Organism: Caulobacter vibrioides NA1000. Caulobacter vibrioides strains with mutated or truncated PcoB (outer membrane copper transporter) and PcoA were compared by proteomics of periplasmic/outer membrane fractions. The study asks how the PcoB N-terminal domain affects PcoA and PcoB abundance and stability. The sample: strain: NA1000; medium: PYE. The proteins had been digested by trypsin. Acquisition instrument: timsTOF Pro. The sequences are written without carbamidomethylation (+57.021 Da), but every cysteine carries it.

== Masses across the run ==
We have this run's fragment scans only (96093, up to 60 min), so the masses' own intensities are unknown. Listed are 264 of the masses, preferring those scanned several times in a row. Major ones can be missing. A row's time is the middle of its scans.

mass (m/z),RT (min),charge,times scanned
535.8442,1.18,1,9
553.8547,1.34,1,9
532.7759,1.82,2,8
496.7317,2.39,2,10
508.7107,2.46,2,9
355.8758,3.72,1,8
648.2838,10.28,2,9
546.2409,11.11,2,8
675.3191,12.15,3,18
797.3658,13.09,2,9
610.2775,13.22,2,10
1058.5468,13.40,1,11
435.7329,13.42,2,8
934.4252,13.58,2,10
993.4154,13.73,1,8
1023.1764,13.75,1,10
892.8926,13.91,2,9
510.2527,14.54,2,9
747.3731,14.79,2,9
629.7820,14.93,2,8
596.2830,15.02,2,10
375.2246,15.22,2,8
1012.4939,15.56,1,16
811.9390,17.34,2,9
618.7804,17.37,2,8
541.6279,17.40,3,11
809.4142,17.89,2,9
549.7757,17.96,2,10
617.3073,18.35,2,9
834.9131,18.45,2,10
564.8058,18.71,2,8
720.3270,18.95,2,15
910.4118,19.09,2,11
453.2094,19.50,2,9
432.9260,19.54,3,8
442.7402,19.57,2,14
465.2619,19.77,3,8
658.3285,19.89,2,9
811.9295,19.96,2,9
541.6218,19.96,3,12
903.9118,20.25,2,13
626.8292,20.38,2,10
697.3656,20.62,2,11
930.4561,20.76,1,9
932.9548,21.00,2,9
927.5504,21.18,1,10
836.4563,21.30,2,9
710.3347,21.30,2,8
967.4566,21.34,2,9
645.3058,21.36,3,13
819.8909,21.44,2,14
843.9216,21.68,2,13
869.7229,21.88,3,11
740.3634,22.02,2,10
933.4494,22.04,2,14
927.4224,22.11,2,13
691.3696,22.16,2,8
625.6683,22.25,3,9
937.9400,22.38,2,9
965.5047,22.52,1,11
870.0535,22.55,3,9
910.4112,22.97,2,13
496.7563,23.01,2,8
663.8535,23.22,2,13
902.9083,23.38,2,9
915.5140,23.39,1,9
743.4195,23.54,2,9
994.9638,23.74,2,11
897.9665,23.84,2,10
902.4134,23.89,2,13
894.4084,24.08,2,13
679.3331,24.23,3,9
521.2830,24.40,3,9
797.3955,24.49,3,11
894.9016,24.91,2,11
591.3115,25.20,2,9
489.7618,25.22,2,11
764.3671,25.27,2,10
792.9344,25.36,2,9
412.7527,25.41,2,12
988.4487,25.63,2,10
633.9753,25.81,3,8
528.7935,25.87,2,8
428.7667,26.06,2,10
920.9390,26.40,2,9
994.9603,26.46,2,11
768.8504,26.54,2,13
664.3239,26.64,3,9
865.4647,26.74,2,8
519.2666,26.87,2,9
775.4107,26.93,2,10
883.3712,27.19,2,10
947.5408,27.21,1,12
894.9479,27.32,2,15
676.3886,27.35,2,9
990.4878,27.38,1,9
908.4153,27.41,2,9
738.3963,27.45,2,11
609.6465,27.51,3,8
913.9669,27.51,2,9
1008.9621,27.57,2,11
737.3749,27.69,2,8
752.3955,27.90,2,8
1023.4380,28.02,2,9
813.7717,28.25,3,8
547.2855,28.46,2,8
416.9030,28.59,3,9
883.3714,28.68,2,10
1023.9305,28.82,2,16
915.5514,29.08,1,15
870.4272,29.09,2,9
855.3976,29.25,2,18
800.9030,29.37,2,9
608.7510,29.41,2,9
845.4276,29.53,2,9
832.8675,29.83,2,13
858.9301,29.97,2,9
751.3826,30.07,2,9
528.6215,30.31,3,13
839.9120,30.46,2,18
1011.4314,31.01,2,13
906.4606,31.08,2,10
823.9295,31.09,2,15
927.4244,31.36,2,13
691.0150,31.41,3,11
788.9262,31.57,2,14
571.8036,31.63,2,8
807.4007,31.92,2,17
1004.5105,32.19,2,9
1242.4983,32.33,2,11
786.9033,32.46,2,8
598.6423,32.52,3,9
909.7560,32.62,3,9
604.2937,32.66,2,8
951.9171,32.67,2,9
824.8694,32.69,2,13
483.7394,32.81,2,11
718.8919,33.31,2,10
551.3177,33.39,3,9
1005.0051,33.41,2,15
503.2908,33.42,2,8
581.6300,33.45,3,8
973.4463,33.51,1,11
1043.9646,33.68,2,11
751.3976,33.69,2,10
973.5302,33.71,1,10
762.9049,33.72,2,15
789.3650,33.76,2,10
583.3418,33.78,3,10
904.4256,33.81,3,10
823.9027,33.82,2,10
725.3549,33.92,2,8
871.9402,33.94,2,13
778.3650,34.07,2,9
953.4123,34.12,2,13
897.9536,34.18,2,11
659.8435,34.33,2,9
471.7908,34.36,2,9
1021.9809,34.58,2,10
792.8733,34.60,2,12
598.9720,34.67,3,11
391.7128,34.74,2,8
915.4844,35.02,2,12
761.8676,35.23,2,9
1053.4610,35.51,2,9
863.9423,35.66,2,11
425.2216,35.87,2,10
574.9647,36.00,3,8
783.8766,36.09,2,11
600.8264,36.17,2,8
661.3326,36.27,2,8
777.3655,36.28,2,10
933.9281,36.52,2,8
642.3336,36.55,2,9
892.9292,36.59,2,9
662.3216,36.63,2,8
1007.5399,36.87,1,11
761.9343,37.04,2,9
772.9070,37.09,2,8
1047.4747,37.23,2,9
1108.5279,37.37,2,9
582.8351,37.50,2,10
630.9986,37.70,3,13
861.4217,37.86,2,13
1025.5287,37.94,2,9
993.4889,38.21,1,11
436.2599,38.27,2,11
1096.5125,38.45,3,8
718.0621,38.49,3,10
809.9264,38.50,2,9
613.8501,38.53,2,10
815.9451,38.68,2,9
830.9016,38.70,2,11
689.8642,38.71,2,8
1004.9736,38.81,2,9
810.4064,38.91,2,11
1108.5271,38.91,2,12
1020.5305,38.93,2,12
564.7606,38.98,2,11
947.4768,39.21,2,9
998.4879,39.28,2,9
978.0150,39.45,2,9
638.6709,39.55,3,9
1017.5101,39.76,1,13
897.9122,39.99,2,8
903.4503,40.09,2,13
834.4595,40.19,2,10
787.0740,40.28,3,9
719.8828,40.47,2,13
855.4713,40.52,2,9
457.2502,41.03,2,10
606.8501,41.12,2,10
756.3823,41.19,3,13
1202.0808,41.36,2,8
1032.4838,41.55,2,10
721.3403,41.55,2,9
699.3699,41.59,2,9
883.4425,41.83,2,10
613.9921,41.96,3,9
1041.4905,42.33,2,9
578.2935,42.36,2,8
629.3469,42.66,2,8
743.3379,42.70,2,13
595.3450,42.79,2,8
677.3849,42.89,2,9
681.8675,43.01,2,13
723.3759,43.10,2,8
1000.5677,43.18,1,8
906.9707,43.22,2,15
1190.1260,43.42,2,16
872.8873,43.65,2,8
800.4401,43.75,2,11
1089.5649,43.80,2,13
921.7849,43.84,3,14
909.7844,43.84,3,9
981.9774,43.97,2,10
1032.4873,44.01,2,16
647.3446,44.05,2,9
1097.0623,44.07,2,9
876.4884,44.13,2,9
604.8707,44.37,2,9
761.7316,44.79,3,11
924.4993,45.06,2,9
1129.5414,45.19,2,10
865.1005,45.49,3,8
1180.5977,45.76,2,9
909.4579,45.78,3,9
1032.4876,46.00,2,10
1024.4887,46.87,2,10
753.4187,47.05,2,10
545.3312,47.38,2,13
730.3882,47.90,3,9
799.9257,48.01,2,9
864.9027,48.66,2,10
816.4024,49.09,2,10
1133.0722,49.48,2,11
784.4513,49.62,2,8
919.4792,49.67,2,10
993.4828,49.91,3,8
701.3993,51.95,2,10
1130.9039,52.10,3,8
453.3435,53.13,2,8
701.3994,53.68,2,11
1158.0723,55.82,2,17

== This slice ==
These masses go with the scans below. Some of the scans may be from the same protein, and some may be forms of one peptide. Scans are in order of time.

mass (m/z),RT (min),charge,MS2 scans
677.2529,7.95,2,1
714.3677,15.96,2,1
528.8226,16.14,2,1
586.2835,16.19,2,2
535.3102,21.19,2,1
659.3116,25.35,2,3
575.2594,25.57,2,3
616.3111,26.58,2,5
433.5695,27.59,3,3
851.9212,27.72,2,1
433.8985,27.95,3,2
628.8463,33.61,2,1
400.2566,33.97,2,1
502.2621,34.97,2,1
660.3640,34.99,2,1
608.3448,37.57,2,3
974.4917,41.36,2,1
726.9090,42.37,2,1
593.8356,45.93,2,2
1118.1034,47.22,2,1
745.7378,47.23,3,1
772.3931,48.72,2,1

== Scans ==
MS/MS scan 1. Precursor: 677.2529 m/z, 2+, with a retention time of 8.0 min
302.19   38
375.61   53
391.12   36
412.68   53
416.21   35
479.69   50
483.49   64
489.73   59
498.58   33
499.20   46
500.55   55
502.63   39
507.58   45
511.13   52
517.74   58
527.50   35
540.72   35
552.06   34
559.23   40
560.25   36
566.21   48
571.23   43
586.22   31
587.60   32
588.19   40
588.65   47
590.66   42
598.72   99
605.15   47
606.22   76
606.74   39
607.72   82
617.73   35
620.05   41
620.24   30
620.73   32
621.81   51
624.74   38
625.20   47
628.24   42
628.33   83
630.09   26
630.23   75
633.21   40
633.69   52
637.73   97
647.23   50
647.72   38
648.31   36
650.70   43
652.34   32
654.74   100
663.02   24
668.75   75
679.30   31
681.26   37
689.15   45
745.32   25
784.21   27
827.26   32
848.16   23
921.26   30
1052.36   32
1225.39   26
Putative peptide: not identified

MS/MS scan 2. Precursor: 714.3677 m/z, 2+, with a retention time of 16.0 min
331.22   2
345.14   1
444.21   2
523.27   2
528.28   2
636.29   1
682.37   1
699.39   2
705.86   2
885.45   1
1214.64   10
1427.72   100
Putative peptide: VDSAAVADAAPERR
How sure: 90%
Protein: DctA-YdbH superfamily protein (CCNA_03665, A0A0H3CCS4)
Peak annotations:
y2 331.22
b5 444.21
y10++ 528.28
y6-NH3 682.37
y6 699.39
precursor-NH3++ 705.86
y8 885.45
precursor 1427.72

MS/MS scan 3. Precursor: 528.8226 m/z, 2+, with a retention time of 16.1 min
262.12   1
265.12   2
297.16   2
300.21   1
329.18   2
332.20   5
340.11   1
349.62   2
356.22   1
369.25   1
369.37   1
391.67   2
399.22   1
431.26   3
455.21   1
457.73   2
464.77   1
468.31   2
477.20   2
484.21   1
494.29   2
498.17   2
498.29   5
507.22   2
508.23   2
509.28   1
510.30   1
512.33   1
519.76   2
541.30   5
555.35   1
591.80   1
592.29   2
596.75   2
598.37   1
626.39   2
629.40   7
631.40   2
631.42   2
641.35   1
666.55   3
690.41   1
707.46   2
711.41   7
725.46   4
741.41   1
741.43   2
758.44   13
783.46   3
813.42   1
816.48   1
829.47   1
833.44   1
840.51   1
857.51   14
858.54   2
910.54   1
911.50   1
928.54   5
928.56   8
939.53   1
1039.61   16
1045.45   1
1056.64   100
Putative peptide: KAVEVVVNAK
How sure: 99%
Protein: Gamma-glutamyl phosphate reductase (proA, Q9A2X6)
Peak annotations:
y3 332.20
internal-AVEV 399.22
y4 431.26
y9++ 464.77
b5-NH3 510.30
b6 626.39
y6 629.40
b7 725.46
y7-NH3 741.41
y7 758.44
y8 857.51
b9 910.54
y9-NH3 911.50
y9 928.54
precursor 1056.64

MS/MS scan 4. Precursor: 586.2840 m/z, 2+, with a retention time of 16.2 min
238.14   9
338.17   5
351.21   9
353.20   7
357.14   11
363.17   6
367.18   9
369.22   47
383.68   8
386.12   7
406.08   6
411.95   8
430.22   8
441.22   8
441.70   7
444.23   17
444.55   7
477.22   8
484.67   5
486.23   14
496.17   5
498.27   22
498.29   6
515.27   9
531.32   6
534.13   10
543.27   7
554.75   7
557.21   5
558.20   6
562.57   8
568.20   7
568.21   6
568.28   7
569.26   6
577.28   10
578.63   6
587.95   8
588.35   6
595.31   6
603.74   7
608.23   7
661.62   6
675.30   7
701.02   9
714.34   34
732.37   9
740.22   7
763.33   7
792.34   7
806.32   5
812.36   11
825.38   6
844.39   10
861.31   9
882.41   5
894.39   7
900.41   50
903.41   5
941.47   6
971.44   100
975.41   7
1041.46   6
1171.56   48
Putative peptide: SIAGEDTEPPR
How sure: 99%
Protein: DctA-YdbH superfamily protein (CCNA_03665, A0A0H3CCS4)
Peak annotations:
y3-H2O 351.21
y3 369.22
y8-H2O++ 441.70
y9-H2O++ 477.22
y9++ 486.23
y4 498.27
precursor-H2O++ 577.28
y6 714.34
y9 971.44

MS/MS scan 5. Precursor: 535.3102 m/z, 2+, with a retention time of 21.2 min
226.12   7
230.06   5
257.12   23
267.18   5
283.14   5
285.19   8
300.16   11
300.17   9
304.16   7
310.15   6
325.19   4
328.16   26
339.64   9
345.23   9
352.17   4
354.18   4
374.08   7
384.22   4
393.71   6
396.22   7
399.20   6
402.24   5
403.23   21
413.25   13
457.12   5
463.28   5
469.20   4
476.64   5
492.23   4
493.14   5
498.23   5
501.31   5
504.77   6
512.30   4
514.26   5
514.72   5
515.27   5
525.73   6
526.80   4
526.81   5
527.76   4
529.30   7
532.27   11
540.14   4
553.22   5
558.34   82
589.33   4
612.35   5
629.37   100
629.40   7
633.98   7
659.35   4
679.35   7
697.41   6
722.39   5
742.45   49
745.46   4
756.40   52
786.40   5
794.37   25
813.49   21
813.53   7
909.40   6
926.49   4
Putative peptide: AGQAIAGGVAVR
How sure: 99%
Protein: DctA-YdbH superfamily protein (CCNA_03665, A0A0H3CCS4)
Peak annotations:
b3 257.12
b4-H2O 310.15
b4 328.16
internal-QAIA 384.22
y5 501.31
precursor-NH3++ 526.80
y6 558.34
y7-NH3 612.35
y7 629.37
y8 742.45
y9 813.49

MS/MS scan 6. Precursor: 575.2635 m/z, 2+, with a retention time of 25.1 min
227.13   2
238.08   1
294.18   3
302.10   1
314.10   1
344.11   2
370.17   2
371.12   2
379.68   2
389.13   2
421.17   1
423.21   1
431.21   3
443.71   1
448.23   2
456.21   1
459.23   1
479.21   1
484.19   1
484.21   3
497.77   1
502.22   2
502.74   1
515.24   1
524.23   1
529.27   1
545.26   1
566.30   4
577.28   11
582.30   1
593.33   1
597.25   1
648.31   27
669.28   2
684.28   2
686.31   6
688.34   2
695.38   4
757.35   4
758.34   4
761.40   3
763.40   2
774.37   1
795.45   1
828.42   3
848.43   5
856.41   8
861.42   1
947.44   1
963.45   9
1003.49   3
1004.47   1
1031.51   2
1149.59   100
Putative peptide: GEDSIAELCR
How sure: 99%
Protein: Transposase (CCNA_00661, A0A0H3C6B3)
Peak annotations:
b3 302.10
b4-H2O 371.12
b4 389.13
y3-NH3 431.21
y3 448.23
b5-H2O 484.21
b5 502.22
y4 577.28
y5 648.31
b7-H2O 684.28
y6 761.40
y7 848.43
y8 963.45
Probably mixed in: RDEGVEAVFK (2+), giving y5 593.33, b6 686.31, b7 757.35, b9 1003.49

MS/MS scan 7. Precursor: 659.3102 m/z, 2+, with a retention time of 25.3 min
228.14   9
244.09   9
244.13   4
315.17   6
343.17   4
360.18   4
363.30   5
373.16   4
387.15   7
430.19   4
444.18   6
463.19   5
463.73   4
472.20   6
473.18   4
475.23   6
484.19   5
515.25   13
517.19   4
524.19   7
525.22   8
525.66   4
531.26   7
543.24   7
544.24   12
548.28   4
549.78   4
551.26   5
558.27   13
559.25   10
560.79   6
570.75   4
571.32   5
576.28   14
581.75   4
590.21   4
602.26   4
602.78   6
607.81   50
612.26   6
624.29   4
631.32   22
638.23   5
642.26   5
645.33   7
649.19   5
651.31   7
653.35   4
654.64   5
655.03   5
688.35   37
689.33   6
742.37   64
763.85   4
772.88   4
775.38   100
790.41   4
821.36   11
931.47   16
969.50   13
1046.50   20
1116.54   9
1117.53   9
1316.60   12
Putative peptide: AEAN[Deamidated]GVSGPMLDR
How sure: 99%
Protein: Gamma-glutamyl phosphate reductase (proA, Q9A2X6)
Peak annotations:
internal-AN[Deamidated]G 244.09
a3 244.13
b4 387.15
b5 444.18
y10-NH3++ 515.25
b6 543.24
b7-H2O 612.26
y5 631.32
y6 688.35
y7 775.38
y9 931.47
y10 1046.50
y11 1117.53

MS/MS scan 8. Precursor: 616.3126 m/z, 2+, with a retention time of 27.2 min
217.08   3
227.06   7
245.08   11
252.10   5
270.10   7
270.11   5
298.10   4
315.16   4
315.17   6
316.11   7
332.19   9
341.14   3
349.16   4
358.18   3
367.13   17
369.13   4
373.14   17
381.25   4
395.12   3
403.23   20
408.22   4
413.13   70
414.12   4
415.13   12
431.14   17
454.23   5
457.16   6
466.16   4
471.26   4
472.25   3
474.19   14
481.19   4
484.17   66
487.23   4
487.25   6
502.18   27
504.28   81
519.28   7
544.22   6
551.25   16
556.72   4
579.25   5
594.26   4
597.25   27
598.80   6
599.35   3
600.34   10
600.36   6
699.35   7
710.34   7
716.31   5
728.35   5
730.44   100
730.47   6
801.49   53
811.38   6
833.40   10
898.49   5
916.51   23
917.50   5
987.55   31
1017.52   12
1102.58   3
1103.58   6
Putative peptide: EDADAILTANAK
How sure: 99%
Protein: Gamma-glutamyl phosphate reductase (proA, Q9A2X6)
Peak annotations:
a2 217.08
b2-H2O 227.06
b2 245.08
b3-H2O 298.10
y3-NH3 315.17
b3 316.11
y3 332.19
internal-TANA 358.18
internal-DADA 373.14
y4 403.23
b4-H2O 413.13
b4 431.14
a5 474.19
b5-H2O 484.17
y5-NH3 487.25
b5 502.18
y5 504.28
b6-H2O 597.25
y6-H2O 599.35
y6-NH3 600.34
b7-H2O 710.34
b7 728.35
y7 730.44
y8 801.49
b8-H2O 811.38
y9-H2O 898.49
y9 916.51
y10 987.55
y11 1102.58

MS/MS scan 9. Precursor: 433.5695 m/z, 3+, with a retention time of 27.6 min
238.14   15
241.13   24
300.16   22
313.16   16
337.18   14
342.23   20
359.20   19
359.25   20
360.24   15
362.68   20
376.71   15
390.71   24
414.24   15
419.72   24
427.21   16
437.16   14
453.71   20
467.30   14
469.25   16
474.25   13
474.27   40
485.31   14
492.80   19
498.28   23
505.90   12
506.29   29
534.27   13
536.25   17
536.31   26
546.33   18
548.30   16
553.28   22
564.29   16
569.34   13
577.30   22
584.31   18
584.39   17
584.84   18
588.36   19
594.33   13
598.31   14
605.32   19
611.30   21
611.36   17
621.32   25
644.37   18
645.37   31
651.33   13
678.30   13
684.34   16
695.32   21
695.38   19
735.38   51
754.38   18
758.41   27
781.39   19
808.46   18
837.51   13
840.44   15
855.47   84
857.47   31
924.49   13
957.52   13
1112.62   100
Putative peptide: WTRPNGLDIAR
How sure: 99%
Protein: Gamma-glutamyl phosphate reductase (proA, Q9A2X6)
Peak annotations:
internal-DIA 300.16
y3 359.25
y8-NH3++ 419.72
b3-NH3 427.21
y4 474.27
y9++ 506.29
y10-NH3++ 548.30
y5-H2O 569.34
y6 644.37
b6-NH3 695.32
y7 758.41
y8 855.47
y10 1112.62

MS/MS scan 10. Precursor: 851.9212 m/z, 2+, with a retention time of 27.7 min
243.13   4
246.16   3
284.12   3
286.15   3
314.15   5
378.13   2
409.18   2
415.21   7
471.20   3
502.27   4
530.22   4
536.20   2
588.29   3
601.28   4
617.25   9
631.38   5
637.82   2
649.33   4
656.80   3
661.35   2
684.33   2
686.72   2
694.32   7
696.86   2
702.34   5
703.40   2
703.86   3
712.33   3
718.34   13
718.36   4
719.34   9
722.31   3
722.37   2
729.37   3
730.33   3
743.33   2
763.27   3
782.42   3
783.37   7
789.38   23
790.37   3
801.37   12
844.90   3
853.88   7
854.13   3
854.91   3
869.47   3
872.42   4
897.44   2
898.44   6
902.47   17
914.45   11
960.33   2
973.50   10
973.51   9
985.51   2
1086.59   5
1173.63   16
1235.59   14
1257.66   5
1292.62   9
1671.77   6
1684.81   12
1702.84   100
Putative peptide: GQGASESLALATDAQGAR
How sure: 99%
Protein: DctA-YdbH superfamily protein (CCNA_03665, A0A0H3CCS4)
Peak annotations:
y2 246.16
y3-NH3 286.15
b4 314.15
y5 502.27
b6 530.22
b7 617.25
a8 702.34
b8-H2O 712.33
y7 718.34
y15-NH3++ 722.37
b8 730.33
b9-H2O 783.37
y8 789.38
b9 801.37
b10-NH3 897.44
y9 902.47
b10 914.45
y10 973.51
b11 985.51
y11 1086.59
y12 1173.63
precursor 1702.84

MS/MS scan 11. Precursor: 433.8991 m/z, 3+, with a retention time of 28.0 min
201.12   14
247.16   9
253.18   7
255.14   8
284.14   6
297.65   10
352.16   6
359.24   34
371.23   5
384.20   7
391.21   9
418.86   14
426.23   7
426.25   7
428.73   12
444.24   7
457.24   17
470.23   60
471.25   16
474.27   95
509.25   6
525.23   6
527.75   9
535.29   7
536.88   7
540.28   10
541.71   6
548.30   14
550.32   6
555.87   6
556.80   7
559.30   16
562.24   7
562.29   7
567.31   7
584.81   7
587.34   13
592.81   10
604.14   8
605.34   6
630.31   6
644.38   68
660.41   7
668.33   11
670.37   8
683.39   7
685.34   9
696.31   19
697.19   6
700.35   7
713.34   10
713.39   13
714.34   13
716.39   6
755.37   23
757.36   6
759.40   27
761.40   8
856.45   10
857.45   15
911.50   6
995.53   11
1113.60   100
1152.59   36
Compared with scan 9, this peptide measures about 0.99 Da heavier. Recurring here: scan 9's y3, y4 and y6. Moved by the same mass: scan 9's y7 to 759.40, y8 to 856.45, y10 to 1113.60.
Putative peptide: WTRPN[Deamidated]GLDIAR
How sure: 98%
Protein: Gamma-glutamyl phosphate reductase (proA, Q9A2X6)
Peak annotations:
y3 359.24
b3-H2O 426.23
y8++ 428.73
b3 444.24
y4-NH3 457.24
y4 474.27
y10-H2O++ 548.30
y5 587.34
y6 644.38
a6 685.34
b6-NH3 696.31
b6 713.34
y7 759.40
y8 856.45
y9-NH3 995.53
y10 1113.60

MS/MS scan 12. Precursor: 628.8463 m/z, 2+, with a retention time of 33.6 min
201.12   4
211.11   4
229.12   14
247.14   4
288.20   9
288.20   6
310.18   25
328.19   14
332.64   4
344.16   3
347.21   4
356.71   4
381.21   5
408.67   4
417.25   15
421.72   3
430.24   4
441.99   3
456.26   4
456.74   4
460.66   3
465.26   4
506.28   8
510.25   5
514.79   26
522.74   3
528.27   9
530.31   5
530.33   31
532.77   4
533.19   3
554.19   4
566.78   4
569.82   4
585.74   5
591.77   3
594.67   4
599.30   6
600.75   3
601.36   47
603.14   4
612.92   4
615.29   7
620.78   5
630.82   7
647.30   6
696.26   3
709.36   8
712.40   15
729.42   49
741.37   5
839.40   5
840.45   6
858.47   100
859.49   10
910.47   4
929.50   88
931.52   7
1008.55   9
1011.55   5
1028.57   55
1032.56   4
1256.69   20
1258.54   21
Putative peptide: EVVAEQALEIR
How sure: 99%
Protein: Transposase (CCNA_00661, A0A0H3C6B3)
Peak annotations:
a2 201.12
b2-H2O 211.11
b2 229.12
y2 288.20
b3-H2O 310.18
b3 328.19
b4-H2O 381.21
y3 417.25
y8-H2O++ 456.26
y8-NH3++ 456.74
y8++ 465.26
y9-NH3++ 506.28
b5-H2O 510.25
y9++ 514.79
b5 528.27
y4 530.33
y5 601.36
b7-H2O 709.36
y6-NH3 712.40
y6 729.42
b8 840.45
y7 858.47
y8 929.50
y9-NH3 1011.55
y9 1028.57

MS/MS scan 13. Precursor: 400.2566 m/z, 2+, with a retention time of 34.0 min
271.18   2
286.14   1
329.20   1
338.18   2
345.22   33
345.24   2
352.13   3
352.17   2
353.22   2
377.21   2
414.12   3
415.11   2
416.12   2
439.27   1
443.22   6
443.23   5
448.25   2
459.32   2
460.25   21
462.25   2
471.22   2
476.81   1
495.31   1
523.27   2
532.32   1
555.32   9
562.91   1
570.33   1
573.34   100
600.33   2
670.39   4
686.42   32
Putative peptide: IILDGLR
How sure: 99%
Protein: Transposase (CCNA_00661, A0A0H3C6B3)
Peak annotations:
y2-NH3 271.18
y3 345.22
y4-NH3 443.22
y4 460.25
y5-H2O 555.32
y5 573.34
y6 686.42

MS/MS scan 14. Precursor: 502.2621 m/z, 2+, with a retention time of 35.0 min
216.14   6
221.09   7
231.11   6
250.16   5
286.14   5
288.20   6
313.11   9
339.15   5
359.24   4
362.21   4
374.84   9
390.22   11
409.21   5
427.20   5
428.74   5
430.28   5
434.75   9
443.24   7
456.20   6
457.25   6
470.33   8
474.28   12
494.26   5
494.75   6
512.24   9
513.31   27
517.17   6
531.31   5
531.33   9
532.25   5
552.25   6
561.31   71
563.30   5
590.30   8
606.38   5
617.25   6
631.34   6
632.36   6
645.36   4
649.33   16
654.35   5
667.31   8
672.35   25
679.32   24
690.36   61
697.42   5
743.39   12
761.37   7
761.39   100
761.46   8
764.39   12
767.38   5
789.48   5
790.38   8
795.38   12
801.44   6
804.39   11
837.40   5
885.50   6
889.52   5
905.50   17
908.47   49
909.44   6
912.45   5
Putative peptide: ELAESWLR
How sure: 99%
Protein: DctA-YdbH superfamily protein (CCNA_03665, A0A0H3CCS4)
Peak annotations:
y2 288.20
y7-H2O++ 428.74
y3-NH3 457.25
y3 474.28
y4 561.31
y5-H2O 672.35
y5 690.36
y6 761.39

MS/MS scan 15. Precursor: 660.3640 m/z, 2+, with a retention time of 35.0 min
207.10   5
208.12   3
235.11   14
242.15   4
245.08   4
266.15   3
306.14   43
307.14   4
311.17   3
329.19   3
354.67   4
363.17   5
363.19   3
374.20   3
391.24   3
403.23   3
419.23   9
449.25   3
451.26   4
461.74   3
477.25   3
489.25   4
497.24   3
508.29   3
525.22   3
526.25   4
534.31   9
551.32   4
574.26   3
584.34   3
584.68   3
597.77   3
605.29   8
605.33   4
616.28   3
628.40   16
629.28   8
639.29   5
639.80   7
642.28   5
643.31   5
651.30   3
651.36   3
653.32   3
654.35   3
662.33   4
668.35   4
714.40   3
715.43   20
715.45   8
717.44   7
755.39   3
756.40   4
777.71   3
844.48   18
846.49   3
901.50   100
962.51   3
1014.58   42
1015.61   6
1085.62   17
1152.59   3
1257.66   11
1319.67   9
Putative peptide: AYALGESPVTAIK
How sure: 99%
Protein: DctA-YdbH superfamily protein (CCNA_03665, A0A0H3CCS4)
Peak annotations:
b2 235.11
internal-ALG 242.15
b3 306.14
b4 419.23
y9++ 451.26
y11-H2O++ 534.31
b6 605.29
y6 628.40
precursor-H2O++ 651.36
y7 715.43
y8 844.48
y9 901.50
y10 1014.58
y11 1085.62

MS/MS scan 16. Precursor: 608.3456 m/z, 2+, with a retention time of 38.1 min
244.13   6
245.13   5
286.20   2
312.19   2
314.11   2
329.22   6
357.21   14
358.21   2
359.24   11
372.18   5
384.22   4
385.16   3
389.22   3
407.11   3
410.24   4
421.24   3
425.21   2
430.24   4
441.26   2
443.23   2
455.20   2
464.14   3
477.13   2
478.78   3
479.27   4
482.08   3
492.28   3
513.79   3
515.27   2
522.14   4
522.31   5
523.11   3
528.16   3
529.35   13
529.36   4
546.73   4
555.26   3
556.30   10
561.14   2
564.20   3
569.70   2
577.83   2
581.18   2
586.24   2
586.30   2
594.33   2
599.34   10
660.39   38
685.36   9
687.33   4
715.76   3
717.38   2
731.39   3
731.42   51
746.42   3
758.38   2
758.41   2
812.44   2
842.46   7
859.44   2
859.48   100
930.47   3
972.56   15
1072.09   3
Putative peptide: TAAIQAMAVAIR
How sure: 99%
Protein: Gamma-glutamyl phosphate reductase (proA, Q9A2X6)
Peak annotations:
b3 244.13
a4 329.22
b4 357.21
y3 359.24
internal-AAIQ 384.22
y8++ 430.24
y10-NH3++ 513.79
y10++ 522.31
y5 529.35
b6 556.30
precursor-H2O++ 599.34
y6 660.39
y7 731.42
b8 758.38
y8-NH3 842.46
y8 859.48
y9 972.56

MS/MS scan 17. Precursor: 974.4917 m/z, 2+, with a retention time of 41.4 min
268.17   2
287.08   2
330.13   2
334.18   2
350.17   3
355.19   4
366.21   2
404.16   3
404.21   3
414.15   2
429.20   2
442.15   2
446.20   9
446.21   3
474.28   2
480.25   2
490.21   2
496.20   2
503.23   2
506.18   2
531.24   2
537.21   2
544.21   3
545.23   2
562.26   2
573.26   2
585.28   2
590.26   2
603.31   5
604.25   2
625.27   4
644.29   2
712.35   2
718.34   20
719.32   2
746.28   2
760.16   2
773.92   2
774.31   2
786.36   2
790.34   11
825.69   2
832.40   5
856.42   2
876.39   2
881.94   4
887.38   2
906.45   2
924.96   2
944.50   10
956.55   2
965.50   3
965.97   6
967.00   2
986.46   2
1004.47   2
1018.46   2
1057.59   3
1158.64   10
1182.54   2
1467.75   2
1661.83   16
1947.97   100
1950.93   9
Putative peptide: VSVCGSAETLLIDQAAADK
How sure: 99%
Protein: Gamma-glutamyl phosphate reductase (proA, Q9A2X6)
Peak annotations:
internal-SVCG 404.16
y4 404.21
b4 446.21
b5 503.23
b6 590.26
y6 603.31
y7 718.34
b8 790.34
y18++ 924.96
y9 944.50
precursor-NH3++ 965.97
b10-H2O 986.46
b10 1004.47
y10 1057.59
y11 1158.64
precursor 1947.97

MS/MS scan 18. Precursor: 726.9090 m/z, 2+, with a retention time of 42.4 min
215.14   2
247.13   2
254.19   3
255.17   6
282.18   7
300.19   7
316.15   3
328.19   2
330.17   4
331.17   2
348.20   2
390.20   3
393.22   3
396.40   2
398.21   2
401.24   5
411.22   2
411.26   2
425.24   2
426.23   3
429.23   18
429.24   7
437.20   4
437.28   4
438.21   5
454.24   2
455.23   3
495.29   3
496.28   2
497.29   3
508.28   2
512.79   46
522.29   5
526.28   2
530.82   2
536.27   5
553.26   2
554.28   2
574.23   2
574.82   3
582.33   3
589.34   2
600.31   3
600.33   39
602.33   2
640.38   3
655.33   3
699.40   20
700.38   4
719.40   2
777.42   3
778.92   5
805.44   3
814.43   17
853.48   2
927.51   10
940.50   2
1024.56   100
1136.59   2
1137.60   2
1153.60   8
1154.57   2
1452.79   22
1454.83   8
Putative peptide: VSIEPIDVPLGADK
How sure: 90%
Protein: DctA-YdbH superfamily protein (CCNA_03665, A0A0H3CCS4)
Peak annotations:
b3-H2O 282.18
b3 300.19
y3-NH3 316.15
internal-IDV 328.19
y4 390.20
a4 401.24
b4-H2O 411.22
internal-PIDV 425.24
b4 429.24
b5-H2O 508.28
y10++ 512.79
internal-PIDVP 522.29
y6-H2O 582.33
y6 600.33
y7 699.40
y8 814.43
b8 853.48
y9 927.51
y10 1024.56
y11-NH3 1136.59
y11-NH3 isotope 1137.60
y11 1153.60
precursor 1452.79

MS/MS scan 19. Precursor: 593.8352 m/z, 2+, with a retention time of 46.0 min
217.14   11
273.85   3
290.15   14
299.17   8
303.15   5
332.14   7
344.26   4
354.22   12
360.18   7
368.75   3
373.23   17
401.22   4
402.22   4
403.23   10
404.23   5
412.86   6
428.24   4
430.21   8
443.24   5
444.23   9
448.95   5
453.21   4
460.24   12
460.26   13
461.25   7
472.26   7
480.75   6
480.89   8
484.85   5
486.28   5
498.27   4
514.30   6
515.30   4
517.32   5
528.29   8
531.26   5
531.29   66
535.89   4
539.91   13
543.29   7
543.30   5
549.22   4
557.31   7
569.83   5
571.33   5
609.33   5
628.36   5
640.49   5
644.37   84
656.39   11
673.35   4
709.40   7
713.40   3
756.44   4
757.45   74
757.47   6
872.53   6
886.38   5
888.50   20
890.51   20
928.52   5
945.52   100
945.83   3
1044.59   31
Putative peptide: AAVGMILAGLDR
How sure: 99%
Protein: Gamma-glutamyl phosphate reductase (proA, Q9A2X6)
Peak annotations:
y2 290.15
b4 299.17
internal-VGMI 401.22
a5 402.22
y3 403.23
b5 430.21
y4 460.26
a6 515.30
y5 531.29
b6 543.30
y6 644.37
b7 656.39
b8-H2O 709.40
y7 757.45
y8 888.50
y9 945.52
y10 1044.59

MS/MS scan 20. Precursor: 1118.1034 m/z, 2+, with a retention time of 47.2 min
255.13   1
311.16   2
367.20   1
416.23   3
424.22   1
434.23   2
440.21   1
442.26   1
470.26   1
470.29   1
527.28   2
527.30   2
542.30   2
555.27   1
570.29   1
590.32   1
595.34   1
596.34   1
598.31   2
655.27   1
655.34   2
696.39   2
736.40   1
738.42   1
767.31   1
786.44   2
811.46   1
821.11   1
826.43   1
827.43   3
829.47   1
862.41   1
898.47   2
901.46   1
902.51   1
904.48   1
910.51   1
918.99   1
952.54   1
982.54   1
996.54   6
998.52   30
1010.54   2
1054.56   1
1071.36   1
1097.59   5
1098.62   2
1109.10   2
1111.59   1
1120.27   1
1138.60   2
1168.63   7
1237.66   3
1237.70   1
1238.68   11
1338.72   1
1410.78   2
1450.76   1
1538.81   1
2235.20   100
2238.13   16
Putative peptide: LEGVAAGVEAVAAVPDPVGVATSR
How sure: 99%
Protein: Gamma-glutamyl phosphate reductase (proA, Q9A2X6)
Peak annotations:
y4-H2O 416.23
y4 434.23
a5 442.26
b5 470.26
y6 590.32
b7 598.31
y15-H2O++ 696.39
y8 786.44
b9 826.43
y9 901.46
y20++ 918.99
b11 996.54
y10 998.52
y11 1097.59
precursor-H2O++ 1109.10
b13 1138.60
y12 1168.63
b14 1237.66
y14 1338.72
y16 1538.81
precursor 2235.20

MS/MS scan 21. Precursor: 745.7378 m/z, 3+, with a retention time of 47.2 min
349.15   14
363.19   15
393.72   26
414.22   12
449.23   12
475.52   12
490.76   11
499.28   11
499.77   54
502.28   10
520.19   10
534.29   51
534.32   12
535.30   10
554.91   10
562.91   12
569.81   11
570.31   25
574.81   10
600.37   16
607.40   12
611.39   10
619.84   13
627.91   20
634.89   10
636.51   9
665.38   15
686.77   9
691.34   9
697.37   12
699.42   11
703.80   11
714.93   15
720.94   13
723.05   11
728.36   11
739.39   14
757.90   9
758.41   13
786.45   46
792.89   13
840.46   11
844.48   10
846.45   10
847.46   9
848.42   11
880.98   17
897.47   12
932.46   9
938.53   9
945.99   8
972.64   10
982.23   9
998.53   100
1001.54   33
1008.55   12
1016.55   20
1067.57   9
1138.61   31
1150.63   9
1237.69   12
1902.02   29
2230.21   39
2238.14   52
The same neutral mass as scan 20, at another charge and at about the same time. Shared peaks include scan 20's b13, b14, y8 and y10.
Putative peptide: LEGVAAGVEAVAAVPDPVGVATSR
How sure: 60%
Other candidates: something unlisted [40%]
Protein: Gamma-glutamyl phosphate reductase (proA, Q9A2X6), if the peptide is right
Peak annotations:
y8++ 393.72
y10-H2O++ 490.76
y10++ 499.77
y8 786.45
b10 897.47
y10 998.53
b12 1067.57
b13 1138.61
y12-H2O 1150.63
b14 1237.69

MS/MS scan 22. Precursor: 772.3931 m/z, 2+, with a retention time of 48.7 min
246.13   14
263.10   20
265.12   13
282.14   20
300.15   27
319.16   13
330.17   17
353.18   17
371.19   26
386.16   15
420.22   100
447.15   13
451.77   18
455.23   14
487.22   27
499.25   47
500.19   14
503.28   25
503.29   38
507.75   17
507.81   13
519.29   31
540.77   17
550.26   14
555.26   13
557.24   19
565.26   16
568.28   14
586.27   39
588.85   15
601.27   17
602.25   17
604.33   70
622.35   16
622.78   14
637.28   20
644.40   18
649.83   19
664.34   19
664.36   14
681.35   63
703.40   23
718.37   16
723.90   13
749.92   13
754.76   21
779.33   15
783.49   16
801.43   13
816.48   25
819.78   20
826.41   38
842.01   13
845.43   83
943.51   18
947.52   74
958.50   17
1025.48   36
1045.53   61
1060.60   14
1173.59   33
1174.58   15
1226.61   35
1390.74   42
Putative peptide: EGIAQSLYYVWSK
How sure: 99%
Protein: Transposase (CCNA_00661, A0A0H3C6B3)
Peak annotations:
b3-H2O 282.14
b3 300.15
b4-H2O 353.18
b4 371.19
y3 420.22
b5 499.25
y4 519.29
b6-H2O 568.28
y5-H2O 664.34
b7-H2O 681.35
y6 845.43
y7 958.50
b9 1025.48
y8 1045.53
y9 1173.59
y10-H2O 1226.61

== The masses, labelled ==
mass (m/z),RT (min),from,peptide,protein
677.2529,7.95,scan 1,unknown,-
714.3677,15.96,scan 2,VDSAAVADAAPERR,DctA-YdbH superfamily protein (A0A0H3CCS4)
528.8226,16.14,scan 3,KAVEVVVNAK,proA
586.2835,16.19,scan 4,SIAGEDTEPPR,DctA-YdbH superfamily protein (A0A0H3CCS4)
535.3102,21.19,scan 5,AGQAIAGGVAVR,DctA-YdbH superfamily protein (A0A0H3CCS4)
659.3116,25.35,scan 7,AEAN[Deamidated]GVSGPMLDR,proA
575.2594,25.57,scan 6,GEDSIAELCR,Transposase (A0A0H3C6B3)
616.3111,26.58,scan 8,EDADAILTANAK,proA
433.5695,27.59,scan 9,WTRPNGLDIAR,proA
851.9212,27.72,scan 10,GQGASESLALATDAQGAR,DctA-YdbH superfamily protein (A0A0H3CCS4)
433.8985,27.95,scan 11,WTRPN[Deamidated]GLDIAR,proA
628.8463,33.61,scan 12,EVVAEQALEIR,Transposase (A0A0H3C6B3)
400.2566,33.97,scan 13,IILDGLR,Transposase (A0A0H3C6B3)
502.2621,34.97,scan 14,ELAESWLR,DctA-YdbH superfamily protein (A0A0H3CCS4)
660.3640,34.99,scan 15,AYALGESPVTAIK,DctA-YdbH superfamily protein (A0A0H3CCS4)
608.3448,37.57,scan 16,TAAIQAMAVAIR,proA
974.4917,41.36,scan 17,VSVCGSAETLLIDQAAADK,proA
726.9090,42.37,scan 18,VSIEPIDVPLGADK,DctA-YdbH superfamily protein (A0A0H3CCS4)
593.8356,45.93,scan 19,AAVGMILAGLDR,proA
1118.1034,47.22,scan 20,LEGVAAGVEAVAAVPDPVGVATSR,proA
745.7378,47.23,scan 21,LEGVAAGVEAVAAVPDPVGVATSR (uncertain),"proA, if the peptide is right"
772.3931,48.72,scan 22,EGIAQSLYYVWSK,Transposase (A0A0H3C6B3)

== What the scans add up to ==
- Scans 2, 4, 5, 10, 14, 15 and 18: 7 peptides of DctA-YdbH superfamily protein (CCNA_03665, A0A0H3CCS4). These scans cover residues 57-64, 365-376, 380-397, 607-619, 679-692, 867-880 and 1063-1073 of its 1079 residues.
- Scans 3, 7, 8, 9, 11, 16, 17, 19 and 20: 8 peptides of Gamma-glutamyl phosphate reductase (proA, Q9A2X6). These scans cover residues 24-47, 52-64, 72-106, 181-192, 237-246 and 250-268 of its 413 residues. Scan 21 may belong here too.
- Scans 6, 12, 13 and 22: 4 peptides of Transposase (CCNA_00661, A0A0H3C6B3). These scans cover residues 55-71, 73-85 and 120-130 of its 144 residues.